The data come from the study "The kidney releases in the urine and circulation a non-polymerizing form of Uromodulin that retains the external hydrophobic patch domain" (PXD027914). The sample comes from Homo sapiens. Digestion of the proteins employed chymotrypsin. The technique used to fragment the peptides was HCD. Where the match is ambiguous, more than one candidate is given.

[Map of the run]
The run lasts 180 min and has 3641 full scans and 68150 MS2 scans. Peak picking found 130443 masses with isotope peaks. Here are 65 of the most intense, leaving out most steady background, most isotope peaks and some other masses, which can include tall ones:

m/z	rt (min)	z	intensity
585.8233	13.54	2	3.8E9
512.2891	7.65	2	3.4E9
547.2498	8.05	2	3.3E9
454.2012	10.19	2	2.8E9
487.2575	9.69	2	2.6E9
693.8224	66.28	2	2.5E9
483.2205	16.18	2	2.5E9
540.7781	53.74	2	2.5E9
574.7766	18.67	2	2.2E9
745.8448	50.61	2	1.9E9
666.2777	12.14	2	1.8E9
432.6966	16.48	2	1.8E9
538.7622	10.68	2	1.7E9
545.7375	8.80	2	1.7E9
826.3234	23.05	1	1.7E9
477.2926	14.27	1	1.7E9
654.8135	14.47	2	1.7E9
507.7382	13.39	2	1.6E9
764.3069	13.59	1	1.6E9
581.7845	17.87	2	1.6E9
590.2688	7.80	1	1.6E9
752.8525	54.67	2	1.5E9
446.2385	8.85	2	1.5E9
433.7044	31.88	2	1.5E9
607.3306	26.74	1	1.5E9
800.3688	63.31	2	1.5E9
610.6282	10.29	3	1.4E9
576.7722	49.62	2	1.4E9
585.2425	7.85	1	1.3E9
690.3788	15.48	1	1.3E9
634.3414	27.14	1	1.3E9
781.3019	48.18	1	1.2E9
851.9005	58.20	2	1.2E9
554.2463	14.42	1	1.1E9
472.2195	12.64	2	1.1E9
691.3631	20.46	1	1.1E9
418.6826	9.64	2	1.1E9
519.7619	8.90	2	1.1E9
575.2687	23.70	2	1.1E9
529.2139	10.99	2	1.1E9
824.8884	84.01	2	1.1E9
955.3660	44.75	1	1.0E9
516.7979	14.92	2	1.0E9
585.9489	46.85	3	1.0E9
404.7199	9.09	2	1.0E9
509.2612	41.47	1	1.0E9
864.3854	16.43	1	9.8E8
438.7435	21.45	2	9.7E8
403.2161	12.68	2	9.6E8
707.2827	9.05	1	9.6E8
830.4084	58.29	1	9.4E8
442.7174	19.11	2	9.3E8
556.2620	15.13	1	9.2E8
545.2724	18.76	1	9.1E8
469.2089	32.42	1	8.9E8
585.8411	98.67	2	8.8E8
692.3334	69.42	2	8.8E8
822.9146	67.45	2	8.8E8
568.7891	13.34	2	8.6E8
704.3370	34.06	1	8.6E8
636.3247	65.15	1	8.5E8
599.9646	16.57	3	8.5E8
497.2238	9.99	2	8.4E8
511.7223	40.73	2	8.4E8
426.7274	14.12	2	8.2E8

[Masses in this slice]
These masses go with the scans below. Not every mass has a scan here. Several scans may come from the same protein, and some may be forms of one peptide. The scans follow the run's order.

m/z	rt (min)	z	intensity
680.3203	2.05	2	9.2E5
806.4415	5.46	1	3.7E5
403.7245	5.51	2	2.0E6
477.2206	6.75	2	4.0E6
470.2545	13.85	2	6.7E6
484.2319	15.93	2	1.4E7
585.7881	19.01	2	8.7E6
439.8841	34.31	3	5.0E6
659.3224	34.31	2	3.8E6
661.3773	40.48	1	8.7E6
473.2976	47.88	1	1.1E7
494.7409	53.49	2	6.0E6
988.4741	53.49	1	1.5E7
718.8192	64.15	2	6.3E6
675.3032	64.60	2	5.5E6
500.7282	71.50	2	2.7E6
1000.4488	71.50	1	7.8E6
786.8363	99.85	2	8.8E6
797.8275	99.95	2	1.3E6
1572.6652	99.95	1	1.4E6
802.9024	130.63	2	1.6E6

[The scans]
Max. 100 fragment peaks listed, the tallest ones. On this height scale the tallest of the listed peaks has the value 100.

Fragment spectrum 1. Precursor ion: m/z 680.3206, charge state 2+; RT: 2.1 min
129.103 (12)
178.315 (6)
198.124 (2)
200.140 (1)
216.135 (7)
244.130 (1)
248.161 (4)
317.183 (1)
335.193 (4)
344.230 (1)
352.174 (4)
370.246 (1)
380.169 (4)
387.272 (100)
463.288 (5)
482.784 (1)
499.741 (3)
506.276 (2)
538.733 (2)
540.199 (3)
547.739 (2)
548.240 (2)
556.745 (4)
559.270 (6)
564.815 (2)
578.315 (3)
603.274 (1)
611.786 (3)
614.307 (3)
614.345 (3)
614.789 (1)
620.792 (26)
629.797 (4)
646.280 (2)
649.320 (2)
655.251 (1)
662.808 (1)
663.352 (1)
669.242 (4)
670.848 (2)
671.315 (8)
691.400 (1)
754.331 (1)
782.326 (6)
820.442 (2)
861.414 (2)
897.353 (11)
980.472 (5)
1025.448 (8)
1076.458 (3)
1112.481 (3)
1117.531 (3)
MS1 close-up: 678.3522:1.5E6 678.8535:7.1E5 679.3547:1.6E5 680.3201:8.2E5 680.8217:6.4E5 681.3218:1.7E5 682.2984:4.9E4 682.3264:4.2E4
First choice: GGQHC(+57.02)EIDKSKT (99%)
Protein: Urokinase-type plasminogen activator (PLAU, P00749)
Fragment assignments: internal KS-H2O (198.124); internal KS (216.135); internal DK (244.130); y2+ (248.161); y3-H2O+ (317.183); y3+ (335.193); internal KSK (344.230); a4+ (352.174); b4+ (380.169); y4+ (463.288); b5+ (540.199); b10-H2O++ (547.739); b10-H2O++ iso1 (548.240); b10++ (556.745); y9++ (559.270); y5+ (578.315); b11-H2O++ (611.786); y10-NH3++ (614.789); b11++ (620.792); b6+ (669.242); precursor-H2O++ (671.315); y6+ (691.400); a7+ (754.331); b7+ (782.326); y7+ (820.442); b8+ (897.353); y8+ (980.472); b9+ (1025.448); b10+ (1112.481); y9+ (1117.531)

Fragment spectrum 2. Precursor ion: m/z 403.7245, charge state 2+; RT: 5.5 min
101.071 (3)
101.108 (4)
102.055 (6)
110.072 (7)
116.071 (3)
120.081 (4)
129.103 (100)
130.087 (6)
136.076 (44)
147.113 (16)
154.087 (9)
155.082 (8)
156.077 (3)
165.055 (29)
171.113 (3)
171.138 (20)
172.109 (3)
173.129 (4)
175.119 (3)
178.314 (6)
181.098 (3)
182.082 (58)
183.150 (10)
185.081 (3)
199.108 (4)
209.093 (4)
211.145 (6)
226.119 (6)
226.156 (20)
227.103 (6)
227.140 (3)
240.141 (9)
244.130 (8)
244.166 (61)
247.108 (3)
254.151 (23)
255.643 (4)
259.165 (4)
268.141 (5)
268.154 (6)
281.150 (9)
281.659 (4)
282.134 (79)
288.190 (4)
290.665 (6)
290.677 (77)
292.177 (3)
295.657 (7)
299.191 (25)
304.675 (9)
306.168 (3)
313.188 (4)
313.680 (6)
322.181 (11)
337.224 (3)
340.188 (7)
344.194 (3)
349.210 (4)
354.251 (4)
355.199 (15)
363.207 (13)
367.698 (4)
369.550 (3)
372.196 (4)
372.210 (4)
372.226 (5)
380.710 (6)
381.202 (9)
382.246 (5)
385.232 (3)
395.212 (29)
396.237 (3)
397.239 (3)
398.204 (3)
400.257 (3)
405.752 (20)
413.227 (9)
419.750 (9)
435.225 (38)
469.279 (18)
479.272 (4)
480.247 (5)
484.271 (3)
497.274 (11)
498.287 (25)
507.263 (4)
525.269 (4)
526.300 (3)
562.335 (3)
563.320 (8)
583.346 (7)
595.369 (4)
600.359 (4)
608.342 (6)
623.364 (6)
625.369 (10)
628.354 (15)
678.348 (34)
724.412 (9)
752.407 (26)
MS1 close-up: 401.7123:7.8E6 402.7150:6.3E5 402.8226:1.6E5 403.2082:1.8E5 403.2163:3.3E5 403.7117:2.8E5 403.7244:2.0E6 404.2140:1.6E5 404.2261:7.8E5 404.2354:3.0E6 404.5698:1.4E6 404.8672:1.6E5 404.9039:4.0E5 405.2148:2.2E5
First choice: KDKPGVY (99%)
Protein: Urokinase-type plasminogen activator (PLAU, P00749) (or a close relative)
Fragment assignments: a1+ (101.108); immonium Y (136.076); y1+ (182.082); b2-H2O+ (226.119); b2-NH3+ (227.103); b2+ (244.130); internal PGV (254.151); y2+ (281.150); b6-NH3++ (304.675); b6++ (313.188); b3-NH3+ (355.199); b3+ (372.226); internal KPGV (382.246); precursor-NH3++ (395.212); internal DKPG (398.204); y4+ (435.225); b4+ (469.279); b5+ (526.300); y5+ (563.320); b6-NH3+ (608.342); b6+ (625.369); y6+ (678.348)

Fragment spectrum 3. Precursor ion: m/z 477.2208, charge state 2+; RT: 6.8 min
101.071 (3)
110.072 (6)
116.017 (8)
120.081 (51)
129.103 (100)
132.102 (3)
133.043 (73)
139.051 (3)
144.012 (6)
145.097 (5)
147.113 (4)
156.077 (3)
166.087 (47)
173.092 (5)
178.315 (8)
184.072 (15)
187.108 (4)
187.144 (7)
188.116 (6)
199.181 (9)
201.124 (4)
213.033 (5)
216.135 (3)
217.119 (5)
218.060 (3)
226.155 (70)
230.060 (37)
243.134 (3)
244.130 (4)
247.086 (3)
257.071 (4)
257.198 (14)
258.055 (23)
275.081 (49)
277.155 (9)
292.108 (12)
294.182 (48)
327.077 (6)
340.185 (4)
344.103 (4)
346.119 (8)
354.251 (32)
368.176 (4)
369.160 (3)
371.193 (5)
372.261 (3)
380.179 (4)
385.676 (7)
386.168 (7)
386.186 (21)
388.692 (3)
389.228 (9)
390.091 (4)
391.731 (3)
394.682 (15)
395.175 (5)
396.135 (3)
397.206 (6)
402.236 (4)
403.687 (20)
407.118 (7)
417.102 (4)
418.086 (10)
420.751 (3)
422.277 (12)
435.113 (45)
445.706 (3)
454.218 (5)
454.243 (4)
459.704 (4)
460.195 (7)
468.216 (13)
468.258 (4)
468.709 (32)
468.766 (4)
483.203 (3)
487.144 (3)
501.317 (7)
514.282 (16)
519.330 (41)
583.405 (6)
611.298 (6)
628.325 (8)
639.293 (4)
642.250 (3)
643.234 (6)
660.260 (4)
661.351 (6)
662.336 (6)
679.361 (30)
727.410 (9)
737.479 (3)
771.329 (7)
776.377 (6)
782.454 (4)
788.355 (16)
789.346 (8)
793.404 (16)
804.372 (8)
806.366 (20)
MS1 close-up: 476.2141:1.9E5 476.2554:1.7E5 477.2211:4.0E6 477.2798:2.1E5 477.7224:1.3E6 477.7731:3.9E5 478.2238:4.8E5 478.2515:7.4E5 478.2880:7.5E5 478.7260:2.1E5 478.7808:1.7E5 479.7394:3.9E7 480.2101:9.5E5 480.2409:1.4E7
First choice: C(+57.02)NC(+57.02)PKKF (99%)
Protein: Urokinase-type plasminogen activator (PLAU, P00749)
Fragment assignments: immonium F (120.081); a1+ (133.043); y1+ (166.087); internal PK (226.155); a2+ (247.086); b2-H2O+ (257.071); internal KK (257.198); b2-NH3+ (258.055); b2+ (275.081); y2-NH3+ (277.155); y2+ (294.182); y5++ (340.185); internal PKK (354.251); b6-H2O++ (385.676); b6-NH3++ (386.168); internal C(+57.02)PK (386.186); y6-NH3++ (388.692); b6++ (394.682); y6++ (397.206); a3+ (407.118); b3-H2O+ (417.102); b3-NH3+ (418.086); y3+ (422.277); b3+ (435.113); precursor-H2O++ (468.216); precursor-NH3++ (468.709); y4-H2O+ (501.317); internal C(+57.02)PKK (514.282); y4+ (519.330); b5-H2O+ (642.250); b5-NH3+ (643.234); b5+ (660.260); y5-NH3+ (662.336); y5+ (679.361); b6-NH3+ (771.329); y6-NH3+ (776.377); b6+ (788.355); y6+ (793.404)

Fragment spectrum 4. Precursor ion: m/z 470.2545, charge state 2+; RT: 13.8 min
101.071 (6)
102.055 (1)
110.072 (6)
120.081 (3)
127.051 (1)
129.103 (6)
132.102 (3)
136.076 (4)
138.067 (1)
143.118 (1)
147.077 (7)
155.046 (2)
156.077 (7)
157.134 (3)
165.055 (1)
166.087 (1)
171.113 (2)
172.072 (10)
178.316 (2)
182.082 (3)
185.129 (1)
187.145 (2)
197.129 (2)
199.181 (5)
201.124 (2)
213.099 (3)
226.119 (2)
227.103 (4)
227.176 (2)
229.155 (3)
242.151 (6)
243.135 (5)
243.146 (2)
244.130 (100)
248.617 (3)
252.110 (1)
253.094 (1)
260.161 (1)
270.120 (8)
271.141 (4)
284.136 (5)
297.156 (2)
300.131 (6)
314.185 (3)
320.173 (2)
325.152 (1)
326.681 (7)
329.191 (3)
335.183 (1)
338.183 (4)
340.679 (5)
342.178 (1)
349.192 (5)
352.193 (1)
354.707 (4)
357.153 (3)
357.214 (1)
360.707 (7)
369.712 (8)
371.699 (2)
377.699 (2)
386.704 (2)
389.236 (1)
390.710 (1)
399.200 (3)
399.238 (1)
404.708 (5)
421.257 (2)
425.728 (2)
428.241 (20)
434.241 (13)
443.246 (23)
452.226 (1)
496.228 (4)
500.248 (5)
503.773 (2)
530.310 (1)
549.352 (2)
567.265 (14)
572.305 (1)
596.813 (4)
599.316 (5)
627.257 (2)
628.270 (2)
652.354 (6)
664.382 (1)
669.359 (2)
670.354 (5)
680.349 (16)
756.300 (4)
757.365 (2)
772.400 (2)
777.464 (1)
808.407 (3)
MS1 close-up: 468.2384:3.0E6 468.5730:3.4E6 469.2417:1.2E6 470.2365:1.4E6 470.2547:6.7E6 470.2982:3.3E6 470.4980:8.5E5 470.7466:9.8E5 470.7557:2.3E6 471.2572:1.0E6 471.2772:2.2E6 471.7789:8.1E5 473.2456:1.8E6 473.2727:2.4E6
First choice: HRSDALQL (95%)
Protein: Urokinase-type plasminogen activator (PLAU, P00749)
Fragment assignments: immonium Q (101.071); immonium H (110.072); y1+ (132.102); y2-H2O+ (242.151); y2-NH3+ (243.135); b4++ (248.617); y2+ (260.161); b5++ (284.136); b6++ (340.679); b7++ (404.708); b4+ (496.228); b5+ (567.265); a6+ (652.354); b6+ (680.349); b7+ (808.407)

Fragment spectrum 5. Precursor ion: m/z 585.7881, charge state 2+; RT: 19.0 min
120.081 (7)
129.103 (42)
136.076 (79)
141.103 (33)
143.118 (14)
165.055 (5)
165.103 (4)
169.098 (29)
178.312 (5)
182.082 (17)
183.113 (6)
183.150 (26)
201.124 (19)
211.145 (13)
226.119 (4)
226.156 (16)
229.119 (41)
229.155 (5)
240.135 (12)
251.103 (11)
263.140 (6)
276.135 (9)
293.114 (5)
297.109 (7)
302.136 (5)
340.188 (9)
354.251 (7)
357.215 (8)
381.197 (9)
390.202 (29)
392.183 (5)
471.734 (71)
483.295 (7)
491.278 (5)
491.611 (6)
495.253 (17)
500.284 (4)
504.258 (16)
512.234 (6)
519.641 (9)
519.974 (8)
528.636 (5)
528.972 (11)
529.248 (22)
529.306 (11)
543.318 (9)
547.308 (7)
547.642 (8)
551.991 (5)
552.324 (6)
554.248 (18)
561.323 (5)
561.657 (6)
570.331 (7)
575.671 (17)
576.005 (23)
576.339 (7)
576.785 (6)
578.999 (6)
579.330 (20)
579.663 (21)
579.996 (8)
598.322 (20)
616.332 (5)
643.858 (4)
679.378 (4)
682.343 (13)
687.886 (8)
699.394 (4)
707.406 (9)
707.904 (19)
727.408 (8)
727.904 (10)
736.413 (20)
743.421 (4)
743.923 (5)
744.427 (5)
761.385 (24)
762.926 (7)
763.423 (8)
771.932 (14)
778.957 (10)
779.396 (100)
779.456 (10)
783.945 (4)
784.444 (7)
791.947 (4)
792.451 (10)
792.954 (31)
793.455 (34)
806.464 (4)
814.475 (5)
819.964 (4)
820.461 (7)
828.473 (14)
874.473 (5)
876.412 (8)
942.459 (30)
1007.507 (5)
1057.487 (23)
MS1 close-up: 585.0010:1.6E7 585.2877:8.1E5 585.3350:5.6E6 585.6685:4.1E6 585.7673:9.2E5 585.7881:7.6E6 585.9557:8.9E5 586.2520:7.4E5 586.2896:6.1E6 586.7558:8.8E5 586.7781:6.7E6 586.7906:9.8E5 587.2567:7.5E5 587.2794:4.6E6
First choice: IDYPKKEDY (98%)
Protein: Urokinase-type plasminogen activator (PLAU, P00749)
Fragment assignments: immonium Y (136.076); y1+ (182.082); a2+ (201.124); b2+ (229.119); y2+ (297.109); internal PKK (354.251); y6-H2O++ (381.197); y6++ (390.202); b3+ (392.183); y7++ (471.734); internal PKKE (483.295); b8++ (495.253); y8++ (529.248); y4+ (554.248); precursor-H2O++ (576.785); internal PKKED (598.322); y5+ (682.343); y6-H2O+ (761.385); y6+ (779.396); b7+ (874.473); y7+ (942.459); y8+ (1057.487)

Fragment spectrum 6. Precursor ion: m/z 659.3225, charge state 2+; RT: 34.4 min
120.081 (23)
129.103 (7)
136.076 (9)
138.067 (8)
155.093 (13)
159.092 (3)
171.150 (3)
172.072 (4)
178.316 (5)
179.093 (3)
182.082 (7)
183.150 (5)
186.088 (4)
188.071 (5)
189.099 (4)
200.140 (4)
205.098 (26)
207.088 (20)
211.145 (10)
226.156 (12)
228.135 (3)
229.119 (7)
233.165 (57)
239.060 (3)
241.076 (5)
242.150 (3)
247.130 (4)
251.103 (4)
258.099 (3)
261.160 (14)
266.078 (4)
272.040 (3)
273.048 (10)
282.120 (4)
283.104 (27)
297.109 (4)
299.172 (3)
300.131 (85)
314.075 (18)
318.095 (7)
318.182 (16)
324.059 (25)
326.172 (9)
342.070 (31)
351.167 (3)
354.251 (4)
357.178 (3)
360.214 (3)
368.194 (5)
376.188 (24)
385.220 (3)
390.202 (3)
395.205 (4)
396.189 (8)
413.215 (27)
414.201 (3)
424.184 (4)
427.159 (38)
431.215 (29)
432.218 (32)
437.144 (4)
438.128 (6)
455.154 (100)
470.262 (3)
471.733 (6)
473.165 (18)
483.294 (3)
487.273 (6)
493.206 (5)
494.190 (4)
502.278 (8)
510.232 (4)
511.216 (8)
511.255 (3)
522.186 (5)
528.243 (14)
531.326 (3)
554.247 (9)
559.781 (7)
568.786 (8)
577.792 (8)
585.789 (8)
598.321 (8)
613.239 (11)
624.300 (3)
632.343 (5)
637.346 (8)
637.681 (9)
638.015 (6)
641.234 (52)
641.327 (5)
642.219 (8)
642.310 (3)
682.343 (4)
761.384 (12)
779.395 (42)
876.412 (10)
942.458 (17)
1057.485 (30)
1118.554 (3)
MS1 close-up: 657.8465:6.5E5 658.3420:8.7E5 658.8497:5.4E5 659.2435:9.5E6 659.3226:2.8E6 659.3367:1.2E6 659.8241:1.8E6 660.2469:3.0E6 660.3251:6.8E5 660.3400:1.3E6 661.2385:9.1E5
Against scan 5, this peptide measures about 147.07 Da heavier. The peaks in common include that scan's y2+, y4+, y5+, y6+, y6++, y7+, y7++ and y8+. Moved by the same mass, divided by the ion's charge: that scan's b2+ to 376.188 (b3+ here), b8++ to 568.786 (b9++ here).
First choice: FIDYPKKEDY (99%)
Protein: Urokinase-type plasminogen activator (PLAU, P00749)
Fragment assignments: immonium F (120.081); immonium Y (136.076); y1+ (182.082); a2+ (233.165); b2+ (261.160); y2+ (297.109); internal PKK (354.251); b3+ (376.188); y6++ (390.202); y7++ (471.733); internal PKKE (483.294); y4+ (554.247); b9-H2O++ (559.781); b9++ (568.786); y9++ (585.789); internal PKKED (598.321); y5+ (682.343); y6-H2O+ (761.384); y6+ (779.395); y7+ (942.458); y8+ (1057.485); b9-H2O+ (1118.554)

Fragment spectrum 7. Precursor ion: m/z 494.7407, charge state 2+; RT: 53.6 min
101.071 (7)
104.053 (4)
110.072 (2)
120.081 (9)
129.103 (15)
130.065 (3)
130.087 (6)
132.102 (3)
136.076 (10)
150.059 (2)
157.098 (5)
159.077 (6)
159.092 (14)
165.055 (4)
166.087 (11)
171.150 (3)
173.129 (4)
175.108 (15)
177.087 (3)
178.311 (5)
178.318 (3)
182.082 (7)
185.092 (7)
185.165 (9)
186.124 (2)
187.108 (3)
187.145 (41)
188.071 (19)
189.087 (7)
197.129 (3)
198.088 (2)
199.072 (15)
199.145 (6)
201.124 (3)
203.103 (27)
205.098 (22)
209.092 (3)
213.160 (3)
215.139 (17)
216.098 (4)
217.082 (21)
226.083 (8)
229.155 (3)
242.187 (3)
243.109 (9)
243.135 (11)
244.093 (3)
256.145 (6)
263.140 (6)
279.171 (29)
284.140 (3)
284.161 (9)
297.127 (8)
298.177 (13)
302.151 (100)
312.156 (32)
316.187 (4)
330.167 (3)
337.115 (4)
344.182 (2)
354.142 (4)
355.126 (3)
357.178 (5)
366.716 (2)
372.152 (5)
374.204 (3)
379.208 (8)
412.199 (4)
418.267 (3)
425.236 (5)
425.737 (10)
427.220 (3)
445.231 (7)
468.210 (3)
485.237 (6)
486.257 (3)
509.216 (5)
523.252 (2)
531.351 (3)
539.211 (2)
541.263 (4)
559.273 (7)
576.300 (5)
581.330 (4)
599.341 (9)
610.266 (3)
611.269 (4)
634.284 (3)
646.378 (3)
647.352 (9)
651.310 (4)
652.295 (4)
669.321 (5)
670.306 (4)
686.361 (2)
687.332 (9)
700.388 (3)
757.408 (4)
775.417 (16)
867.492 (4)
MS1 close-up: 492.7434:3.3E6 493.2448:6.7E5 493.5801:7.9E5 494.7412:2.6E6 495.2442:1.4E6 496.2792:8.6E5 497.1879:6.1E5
First choice: TTIENQPW (99%)
Protein: Urokinase-type plasminogen activator (PLAU, P00749)
Fragment assignments: immonium Q (101.071); immonium W (159.092); a2+ (175.108); b2-H2O+ (185.092); b2+ (203.103); y1+ (205.098); y2-H2O+ (284.140); b3-H2O+ (298.177); y2+ (302.151); b3+ (316.187); internal TIE (344.182); internal ENQ-H2O (354.142); internal IEN (357.178); internal ENQ (372.152); y3-H2O+ (412.199); b4-H2O+ (427.220); b4+ (445.231); internal IENQ (485.237); b5-H2O+ (541.263); b5+ (559.273); b6-H2O+ (669.321); b6-NH3+ (670.306); b6+ (687.332)

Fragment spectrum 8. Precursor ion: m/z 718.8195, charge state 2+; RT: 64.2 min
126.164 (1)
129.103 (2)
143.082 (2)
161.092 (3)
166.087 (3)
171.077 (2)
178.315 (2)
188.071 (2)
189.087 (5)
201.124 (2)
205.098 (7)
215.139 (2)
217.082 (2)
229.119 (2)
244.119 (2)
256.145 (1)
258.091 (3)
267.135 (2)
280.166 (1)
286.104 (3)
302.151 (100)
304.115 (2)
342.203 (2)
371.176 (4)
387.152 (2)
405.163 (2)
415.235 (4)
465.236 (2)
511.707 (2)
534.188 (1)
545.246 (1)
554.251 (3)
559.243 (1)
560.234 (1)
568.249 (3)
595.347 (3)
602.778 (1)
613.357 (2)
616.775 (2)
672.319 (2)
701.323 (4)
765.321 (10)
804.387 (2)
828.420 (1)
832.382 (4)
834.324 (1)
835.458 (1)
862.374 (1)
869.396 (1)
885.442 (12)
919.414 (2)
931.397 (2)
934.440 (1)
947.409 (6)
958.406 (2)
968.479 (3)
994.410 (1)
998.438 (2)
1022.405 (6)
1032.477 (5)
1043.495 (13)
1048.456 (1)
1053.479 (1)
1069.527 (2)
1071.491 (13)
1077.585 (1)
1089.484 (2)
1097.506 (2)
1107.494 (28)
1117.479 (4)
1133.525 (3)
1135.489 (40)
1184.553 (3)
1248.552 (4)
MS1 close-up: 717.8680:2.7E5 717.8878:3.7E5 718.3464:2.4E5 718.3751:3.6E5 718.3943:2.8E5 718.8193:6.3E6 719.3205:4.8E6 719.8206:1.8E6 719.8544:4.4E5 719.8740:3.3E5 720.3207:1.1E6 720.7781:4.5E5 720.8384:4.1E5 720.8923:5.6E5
First choice: STDTM(+15.99)GRPC(+57.02)LPW (99%)
Protein: Urokinase-type plasminogen activator (PLAU, P00749)
Fragment assignments: a2+ (161.092); b2-H2O+ (171.077); b2+ (189.087); y1+ (205.098); internal TD (217.082); internal PC(+57.02) (258.091); b3-H2O+ (286.104); y2+ (302.151); b3+ (304.115); internal PC(+57.02)L (371.176); b4-H2O+ (387.152); b4+ (405.163); y3+ (415.235); b9++ (511.707); b5-H2O+ (534.188); b10-H2O++ (559.243); b10++ (568.249); b11++ (616.775); y5+ (672.319); b7-CH4SO+ (701.323); b7+ (765.321); y6+ (828.420); b8+ (862.374); y7+ (885.442); b9-CH4SO+ (958.406); y8-CH4SO+ (968.479); a9+ (994.410); b9+ (1022.405); y8+ (1032.477); y9-CH4SO+ (1069.527); b10-CH4SO+ (1071.491); a10+ (1107.494); b10-H2O+ (1117.479); y9+ (1133.525); b10+ (1135.489); y10-CH4SO+ (1184.553); y10+ (1248.552)

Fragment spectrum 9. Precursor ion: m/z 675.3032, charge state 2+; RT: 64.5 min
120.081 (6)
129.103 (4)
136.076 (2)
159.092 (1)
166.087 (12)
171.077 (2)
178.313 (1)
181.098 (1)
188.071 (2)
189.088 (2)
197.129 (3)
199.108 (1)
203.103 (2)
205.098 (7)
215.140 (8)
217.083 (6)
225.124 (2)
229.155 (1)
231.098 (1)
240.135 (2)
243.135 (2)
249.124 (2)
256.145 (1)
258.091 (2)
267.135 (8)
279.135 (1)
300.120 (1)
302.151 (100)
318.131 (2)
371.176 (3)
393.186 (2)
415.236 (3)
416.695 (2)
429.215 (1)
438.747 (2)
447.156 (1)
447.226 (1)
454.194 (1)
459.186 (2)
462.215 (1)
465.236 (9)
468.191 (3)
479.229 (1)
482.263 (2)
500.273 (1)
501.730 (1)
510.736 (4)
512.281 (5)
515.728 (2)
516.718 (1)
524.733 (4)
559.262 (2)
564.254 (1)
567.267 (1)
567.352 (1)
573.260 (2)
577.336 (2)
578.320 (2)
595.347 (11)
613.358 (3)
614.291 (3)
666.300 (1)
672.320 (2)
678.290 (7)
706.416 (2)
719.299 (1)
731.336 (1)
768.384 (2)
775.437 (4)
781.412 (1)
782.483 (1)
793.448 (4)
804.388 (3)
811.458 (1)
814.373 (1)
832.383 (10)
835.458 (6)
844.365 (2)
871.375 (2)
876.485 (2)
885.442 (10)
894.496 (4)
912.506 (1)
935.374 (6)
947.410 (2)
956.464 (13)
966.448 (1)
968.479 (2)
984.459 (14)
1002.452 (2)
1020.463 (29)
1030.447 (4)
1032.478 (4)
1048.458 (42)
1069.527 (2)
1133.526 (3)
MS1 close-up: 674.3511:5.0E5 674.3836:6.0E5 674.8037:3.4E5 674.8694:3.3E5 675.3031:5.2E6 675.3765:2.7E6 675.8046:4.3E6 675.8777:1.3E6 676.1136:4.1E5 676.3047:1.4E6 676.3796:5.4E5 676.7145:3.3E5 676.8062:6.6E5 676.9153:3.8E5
Relative to scan 8, this peptide measures about 87.03 Da lighter. The peaks in common include that scan's y1+, y2+, y3+, y5+, y7+, y8+ and y9+. Moved by the same mass, divided by the ion's charge: that scan's b3+ to 217.083 (b2+ here), b4+ to 318.131 (b3+ here), b7+ to 678.290 (b6+ here), b9+ to 935.374 (b8+ here), b9++ to 468.191 (b8++ here).
First choice: TDTM(+15.99)GRPC(+57.02)LPW (99%)
Protein: Urokinase-type plasminogen activator (PLAU, P00749)
Fragment assignments: immonium W (159.092); a2+ (189.088); y1+ (205.098); b2+ (217.083); internal PC(+57.02) (258.091); b3-H2O+ (300.120); y2+ (302.151); b3+ (318.131); internal PC(+57.02)L (371.176); y3+ (415.236); b4-H2O+ (447.156); b8-H2O++ (459.186); internal TM(+15.99)GR (462.215); b8++ (468.191); b9-H2O++ (515.728); b9++ (524.733); b10-H2O++ (564.254); y9++ (567.267); b10++ (573.260); b6-CH4SO+ (614.291); precursor-H2O++ (666.300); y5+ (672.320); b6+ (678.290); b8-CH4SO+ (871.375); y7+ (885.442); b8+ (935.374); y8-CH4SO+ (968.479); b9-CH4SO+ (984.459); a9+ (1020.463); b9-H2O+ (1030.447); y8+ (1032.478); b9+ (1048.458); y9-CH4SO+ (1069.527); y9+ (1133.526)

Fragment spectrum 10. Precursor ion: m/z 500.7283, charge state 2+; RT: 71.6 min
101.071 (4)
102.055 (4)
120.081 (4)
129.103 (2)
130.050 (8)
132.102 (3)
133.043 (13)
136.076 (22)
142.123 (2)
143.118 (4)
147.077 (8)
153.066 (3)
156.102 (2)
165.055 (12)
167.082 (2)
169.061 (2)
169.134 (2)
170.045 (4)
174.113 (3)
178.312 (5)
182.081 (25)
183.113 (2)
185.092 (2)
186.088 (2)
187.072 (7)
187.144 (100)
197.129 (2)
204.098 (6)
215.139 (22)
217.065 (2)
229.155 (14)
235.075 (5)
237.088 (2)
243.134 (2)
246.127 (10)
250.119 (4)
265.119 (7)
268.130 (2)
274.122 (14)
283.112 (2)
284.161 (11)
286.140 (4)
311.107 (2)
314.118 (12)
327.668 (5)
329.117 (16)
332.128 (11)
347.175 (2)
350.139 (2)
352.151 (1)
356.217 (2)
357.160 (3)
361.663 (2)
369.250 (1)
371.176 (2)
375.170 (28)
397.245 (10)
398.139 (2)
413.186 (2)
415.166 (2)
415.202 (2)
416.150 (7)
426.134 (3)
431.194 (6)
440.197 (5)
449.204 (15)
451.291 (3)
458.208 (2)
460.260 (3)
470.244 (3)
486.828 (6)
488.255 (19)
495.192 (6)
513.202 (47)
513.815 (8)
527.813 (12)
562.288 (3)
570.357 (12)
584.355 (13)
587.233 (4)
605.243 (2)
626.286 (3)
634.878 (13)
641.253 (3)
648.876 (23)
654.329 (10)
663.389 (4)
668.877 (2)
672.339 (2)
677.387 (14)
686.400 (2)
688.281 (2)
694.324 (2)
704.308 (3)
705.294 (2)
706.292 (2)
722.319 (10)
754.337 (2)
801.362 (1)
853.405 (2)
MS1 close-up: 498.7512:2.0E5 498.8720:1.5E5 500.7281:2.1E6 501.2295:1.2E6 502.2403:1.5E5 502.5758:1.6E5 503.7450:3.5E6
First choice: TIC(+57.02)LPSM(+15.99)Y (99%)
Protein: Urokinase-type plasminogen activator (PLAU, P00749)
Fragment assignments: immonium C(cam) (133.043); immonium Y (136.076); internal PS-H2O (167.082); y1+ (182.081); internal PS (185.092); a2+ (187.144); b2-H2O+ (197.129); b2+ (215.139); internal SM(+15.99)-H2O (217.065); internal SM(+15.99) (235.075); internal IC(+57.02)-CO (246.127); y2-CH4SO+ (265.119); internal IC(+57.02) (274.122); y2-H2O+ (311.107); internal PSM(+15.99)-H2O (314.118); y2+ (329.117); internal PSM(+15.99) (332.128); a3+ (347.175); y3-CH4SO+ (352.151); b3-H2O+ (357.160); internal C(+57.02)LP (371.176); b3+ (375.170); y3-H2O+ (398.139); y3+ (416.150); y4-CH4SO+ (449.204); internal C(+57.02)LPS (458.208); a4+ (460.260); b4-H2O+ (470.244); b4+ (488.255); y4-H2O+ (495.192); y4+ (513.202); y5-CH4SO+ (562.288); y5+ (626.286); b6-H2O+ (654.329); b6+ (672.339); y6-CH4SO+ (722.319); b7-H2O+ (801.362)

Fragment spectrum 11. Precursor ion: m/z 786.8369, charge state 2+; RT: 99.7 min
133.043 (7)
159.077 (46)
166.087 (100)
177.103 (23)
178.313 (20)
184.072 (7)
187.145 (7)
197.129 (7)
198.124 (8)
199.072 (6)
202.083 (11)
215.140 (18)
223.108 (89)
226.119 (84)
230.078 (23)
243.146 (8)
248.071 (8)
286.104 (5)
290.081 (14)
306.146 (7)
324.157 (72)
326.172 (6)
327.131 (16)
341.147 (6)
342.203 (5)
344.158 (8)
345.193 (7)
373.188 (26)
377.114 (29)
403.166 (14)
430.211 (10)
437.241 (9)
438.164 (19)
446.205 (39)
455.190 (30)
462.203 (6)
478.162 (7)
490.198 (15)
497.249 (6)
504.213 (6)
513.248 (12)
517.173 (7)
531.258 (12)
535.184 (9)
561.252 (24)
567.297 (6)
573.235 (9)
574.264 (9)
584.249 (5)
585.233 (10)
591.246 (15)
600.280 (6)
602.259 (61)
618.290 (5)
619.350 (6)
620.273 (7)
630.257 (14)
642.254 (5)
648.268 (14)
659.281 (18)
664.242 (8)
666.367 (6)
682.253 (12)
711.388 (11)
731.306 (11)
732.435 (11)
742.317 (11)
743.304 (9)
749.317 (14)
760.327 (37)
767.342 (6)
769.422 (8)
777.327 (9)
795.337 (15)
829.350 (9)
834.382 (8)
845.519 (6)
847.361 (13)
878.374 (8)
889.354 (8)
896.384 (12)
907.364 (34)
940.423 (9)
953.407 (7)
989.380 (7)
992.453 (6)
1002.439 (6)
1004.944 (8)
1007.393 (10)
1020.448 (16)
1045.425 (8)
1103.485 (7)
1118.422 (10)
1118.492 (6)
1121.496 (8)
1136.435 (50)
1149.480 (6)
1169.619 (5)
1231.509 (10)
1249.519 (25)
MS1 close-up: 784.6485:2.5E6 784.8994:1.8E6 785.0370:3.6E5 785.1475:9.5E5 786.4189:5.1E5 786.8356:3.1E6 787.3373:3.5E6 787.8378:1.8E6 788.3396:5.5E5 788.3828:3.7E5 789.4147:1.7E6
First choice: NDPQFGTSC(+57.02)EITGF (99%)
Protein: Urokinase-type plasminogen activator (PLAU, P00749)
Fragment assignments: immonium C(cam) (133.043); internal GT (159.077); y1+ (166.087); internal IT-CO (187.145); internal IT-H2O (197.129); internal PQ-CO (198.124); a2+ (202.083); internal IT (215.140); y2+ (223.108); internal PQ (226.119); b2+ (230.078); internal SC(+57.02) (248.071); internal C(+57.02)E (290.081); y3-H2O+ (306.146); y3+ (324.157); b3+ (327.131); internal DPQ (341.147); internal PQF (373.188); internal SC(+57.02)E (377.114); internal C(+57.02)EI (403.166); internal PQFG (430.211); y4+ (437.241); b4-NH3+ (438.164); b4+ (455.190); internal TSC(+57.02)E (478.162); internal SC(+57.02)EI (490.198); internal C(+57.02)EIT (504.213); internal PQFGT (531.258); a5+ (574.264); b5-H2O+ (584.249); b5-NH3+ (585.233); b5+ (602.259); internal PQFGTS (618.290); b6-NH3+ (642.254); b6+ (659.281); b7-H2O+ (742.317); b7-NH3+ (743.304); b7+ (760.327); y7-H2O+ (795.337); b8-H2O+ (829.350); b8+ (847.361); y8-H2O+ (896.384); y9-H2O+ (953.407); b9-H2O+ (989.380); b9+ (1007.393); b10-H2O+ (1118.422); y10+ (1118.492); b10+ (1136.435); b11-H2O+ (1231.509); b11+ (1249.519)

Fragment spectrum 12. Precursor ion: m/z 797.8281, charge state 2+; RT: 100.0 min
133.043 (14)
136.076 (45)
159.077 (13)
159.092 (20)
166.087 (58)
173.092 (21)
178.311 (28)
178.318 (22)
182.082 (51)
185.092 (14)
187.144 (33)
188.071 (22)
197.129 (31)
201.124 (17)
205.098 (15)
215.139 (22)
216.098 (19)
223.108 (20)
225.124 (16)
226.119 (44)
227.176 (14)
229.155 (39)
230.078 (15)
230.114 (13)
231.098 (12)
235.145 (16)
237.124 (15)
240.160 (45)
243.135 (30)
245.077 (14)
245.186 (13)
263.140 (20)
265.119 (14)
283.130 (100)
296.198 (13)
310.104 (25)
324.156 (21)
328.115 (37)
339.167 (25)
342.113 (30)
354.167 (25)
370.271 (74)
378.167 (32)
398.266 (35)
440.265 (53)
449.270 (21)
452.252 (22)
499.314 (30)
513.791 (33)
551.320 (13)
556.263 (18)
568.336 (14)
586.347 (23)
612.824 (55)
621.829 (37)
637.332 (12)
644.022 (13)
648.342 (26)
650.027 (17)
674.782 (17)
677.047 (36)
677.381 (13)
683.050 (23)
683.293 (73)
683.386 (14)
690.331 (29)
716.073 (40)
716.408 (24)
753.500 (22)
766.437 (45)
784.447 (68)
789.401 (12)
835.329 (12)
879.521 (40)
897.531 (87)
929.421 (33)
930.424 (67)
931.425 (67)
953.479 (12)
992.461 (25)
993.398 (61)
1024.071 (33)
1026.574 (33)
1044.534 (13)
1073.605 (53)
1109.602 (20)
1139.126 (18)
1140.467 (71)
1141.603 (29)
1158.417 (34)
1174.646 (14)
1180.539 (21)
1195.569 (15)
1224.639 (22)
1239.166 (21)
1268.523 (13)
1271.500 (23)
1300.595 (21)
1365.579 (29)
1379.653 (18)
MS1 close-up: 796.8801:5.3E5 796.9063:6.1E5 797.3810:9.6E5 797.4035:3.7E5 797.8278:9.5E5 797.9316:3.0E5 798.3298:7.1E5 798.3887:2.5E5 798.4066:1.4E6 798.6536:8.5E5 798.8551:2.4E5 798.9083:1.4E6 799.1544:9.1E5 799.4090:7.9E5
First choice: NDPQFGTSC(+57.02)EITGF with a sodium ion in place of a proton (+21.982 Da) (unlocalised) (40%) or anything else (60%)
Protein: Urokinase-type plasminogen activator (PLAU, P00749), if the peptide is right
Fragment assignments: immonium C(cam) (133.043); y1+ (166.087); y2-H2O+ (205.098); y2+ (223.108); b2+ (230.078); b3-NH3+ (310.104); y3+ (324.156); y7+ (835.329); y9+ (993.398); y10+ (1140.467); b10+ (1158.417); y11+ (1268.523); b11+ (1271.500); y12+ (1365.579)

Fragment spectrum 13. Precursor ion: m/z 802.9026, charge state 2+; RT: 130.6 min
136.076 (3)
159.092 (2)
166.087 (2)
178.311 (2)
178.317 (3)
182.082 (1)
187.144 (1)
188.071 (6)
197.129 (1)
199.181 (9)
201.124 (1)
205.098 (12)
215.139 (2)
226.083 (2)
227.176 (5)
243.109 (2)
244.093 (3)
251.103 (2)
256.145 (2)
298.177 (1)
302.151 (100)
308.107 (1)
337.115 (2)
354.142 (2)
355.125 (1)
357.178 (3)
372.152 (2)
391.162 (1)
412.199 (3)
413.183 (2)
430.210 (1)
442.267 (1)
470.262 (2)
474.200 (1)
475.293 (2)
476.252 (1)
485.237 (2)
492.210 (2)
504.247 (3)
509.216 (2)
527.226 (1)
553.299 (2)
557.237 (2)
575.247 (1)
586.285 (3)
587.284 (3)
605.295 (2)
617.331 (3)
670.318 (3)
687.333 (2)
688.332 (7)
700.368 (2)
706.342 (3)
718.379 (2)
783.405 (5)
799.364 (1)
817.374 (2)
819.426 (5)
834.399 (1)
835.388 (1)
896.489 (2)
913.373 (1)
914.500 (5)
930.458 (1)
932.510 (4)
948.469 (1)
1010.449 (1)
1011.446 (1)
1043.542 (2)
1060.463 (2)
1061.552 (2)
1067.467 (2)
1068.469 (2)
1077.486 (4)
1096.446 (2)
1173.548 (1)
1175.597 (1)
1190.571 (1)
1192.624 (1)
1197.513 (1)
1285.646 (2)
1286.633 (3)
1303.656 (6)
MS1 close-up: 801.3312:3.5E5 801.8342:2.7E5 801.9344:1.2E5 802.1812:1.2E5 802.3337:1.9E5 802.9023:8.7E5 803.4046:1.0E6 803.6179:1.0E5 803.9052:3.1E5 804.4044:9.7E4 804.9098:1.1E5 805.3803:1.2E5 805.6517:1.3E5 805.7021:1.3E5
Against scan 7, this peptide measures about 616.32 Da heavier. Recurring here: that scan's y1+ and y2+. Shifted by that mass: scan 7's b2+ to 819.426 (b8+ here), b3+ to 932.510 (b9+ here), b4+ to 1061.552 (b10+ here), b5+ to 1175.597 (b11+ here), b6+ to 1303.656 (b12+ here).
First choice: IIGGEFTTIENQPW (99%)
Protein: Urokinase-type plasminogen activator (PLAU, P00749)
Fragment assignments: immonium W (159.092); internal TI-CO (187.144); internal TI-H2O (197.129); a2+ (199.181); y1+ (205.098); internal TI (215.139); internal EN-H2O (226.083); b2+ (227.176); internal NQ (243.109); internal EN (244.093); y2+ (302.151); internal ENQ-H2O (354.142); internal IEN (357.178); internal ENQ (372.152); internal GGEF (391.162); y3-H2O+ (412.199); y3-NH3+ (413.183); y3+ (430.210); a5+ (442.267); b5+ (470.262); internal IENQ (485.237); y4-NH3+ (527.226); b6+ (617.331); b7-H2O+ (700.368); b7+ (718.379); b8+ (819.426); b9-H2O+ (914.500); b9+ (932.510); b10-H2O+ (1043.542); b10+ (1061.552); b11+ (1175.597); b12-H2O+ (1285.646); b12-NH3+ (1286.633); b12+ (1303.656)

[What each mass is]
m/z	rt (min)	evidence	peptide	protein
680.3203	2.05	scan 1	GGQHC(+57.02)EIDKSKT	PLAU
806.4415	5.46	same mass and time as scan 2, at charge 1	KDKPGVY	PLAU (or a close relative)
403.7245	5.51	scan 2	KDKPGVY	PLAU (or a close relative)
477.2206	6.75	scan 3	C(+57.02)NC(+57.02)PKKF	PLAU
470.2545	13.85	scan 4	HRSDALQL	PLAU
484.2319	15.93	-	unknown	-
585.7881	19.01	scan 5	IDYPKKEDY	PLAU
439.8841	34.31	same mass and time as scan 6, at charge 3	FIDYPKKEDY	PLAU
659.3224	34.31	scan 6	FIDYPKKEDY	PLAU
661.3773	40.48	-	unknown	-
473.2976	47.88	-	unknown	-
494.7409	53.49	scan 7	TTIENQPW	PLAU
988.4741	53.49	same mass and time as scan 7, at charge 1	TTIENQPW	PLAU
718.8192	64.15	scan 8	STDTM(+15.99)GRPC(+57.02)LPW	PLAU
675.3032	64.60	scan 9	TDTM(+15.99)GRPC(+57.02)LPW	PLAU
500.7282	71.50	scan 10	TIC(+57.02)LPSM(+15.99)Y	PLAU
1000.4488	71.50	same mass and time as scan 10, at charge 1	TIC(+57.02)LPSM(+15.99)Y	PLAU
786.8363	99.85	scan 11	NDPQFGTSC(+57.02)EITGF	PLAU
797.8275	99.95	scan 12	NDPQFGTSC(+57.02)EITGF, carrying a sodium ion in place of a proton (+21.982 Da) at an undetermined site (only a guess)	PLAU, if the peptide is right
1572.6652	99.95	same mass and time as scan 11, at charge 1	NDPQFGTSC(+57.02)EITGF	PLAU
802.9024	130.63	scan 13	IIGGEFTTIENQPW	PLAU

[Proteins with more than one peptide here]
- Scans 1, 2, 3, 4, 5, 6, 7, 8, 9, 10, 11 and 13: 12 peptides of Urokinase-type plasminogen activator (PLAU, P00749). These scans cover residues 51-69, 83-94, 107-114, 179-192, 226-235, 297-318 and 403-409 of its 431 residues. 1 of the peptides could also come from a close relative. Scan 12 may belong here too.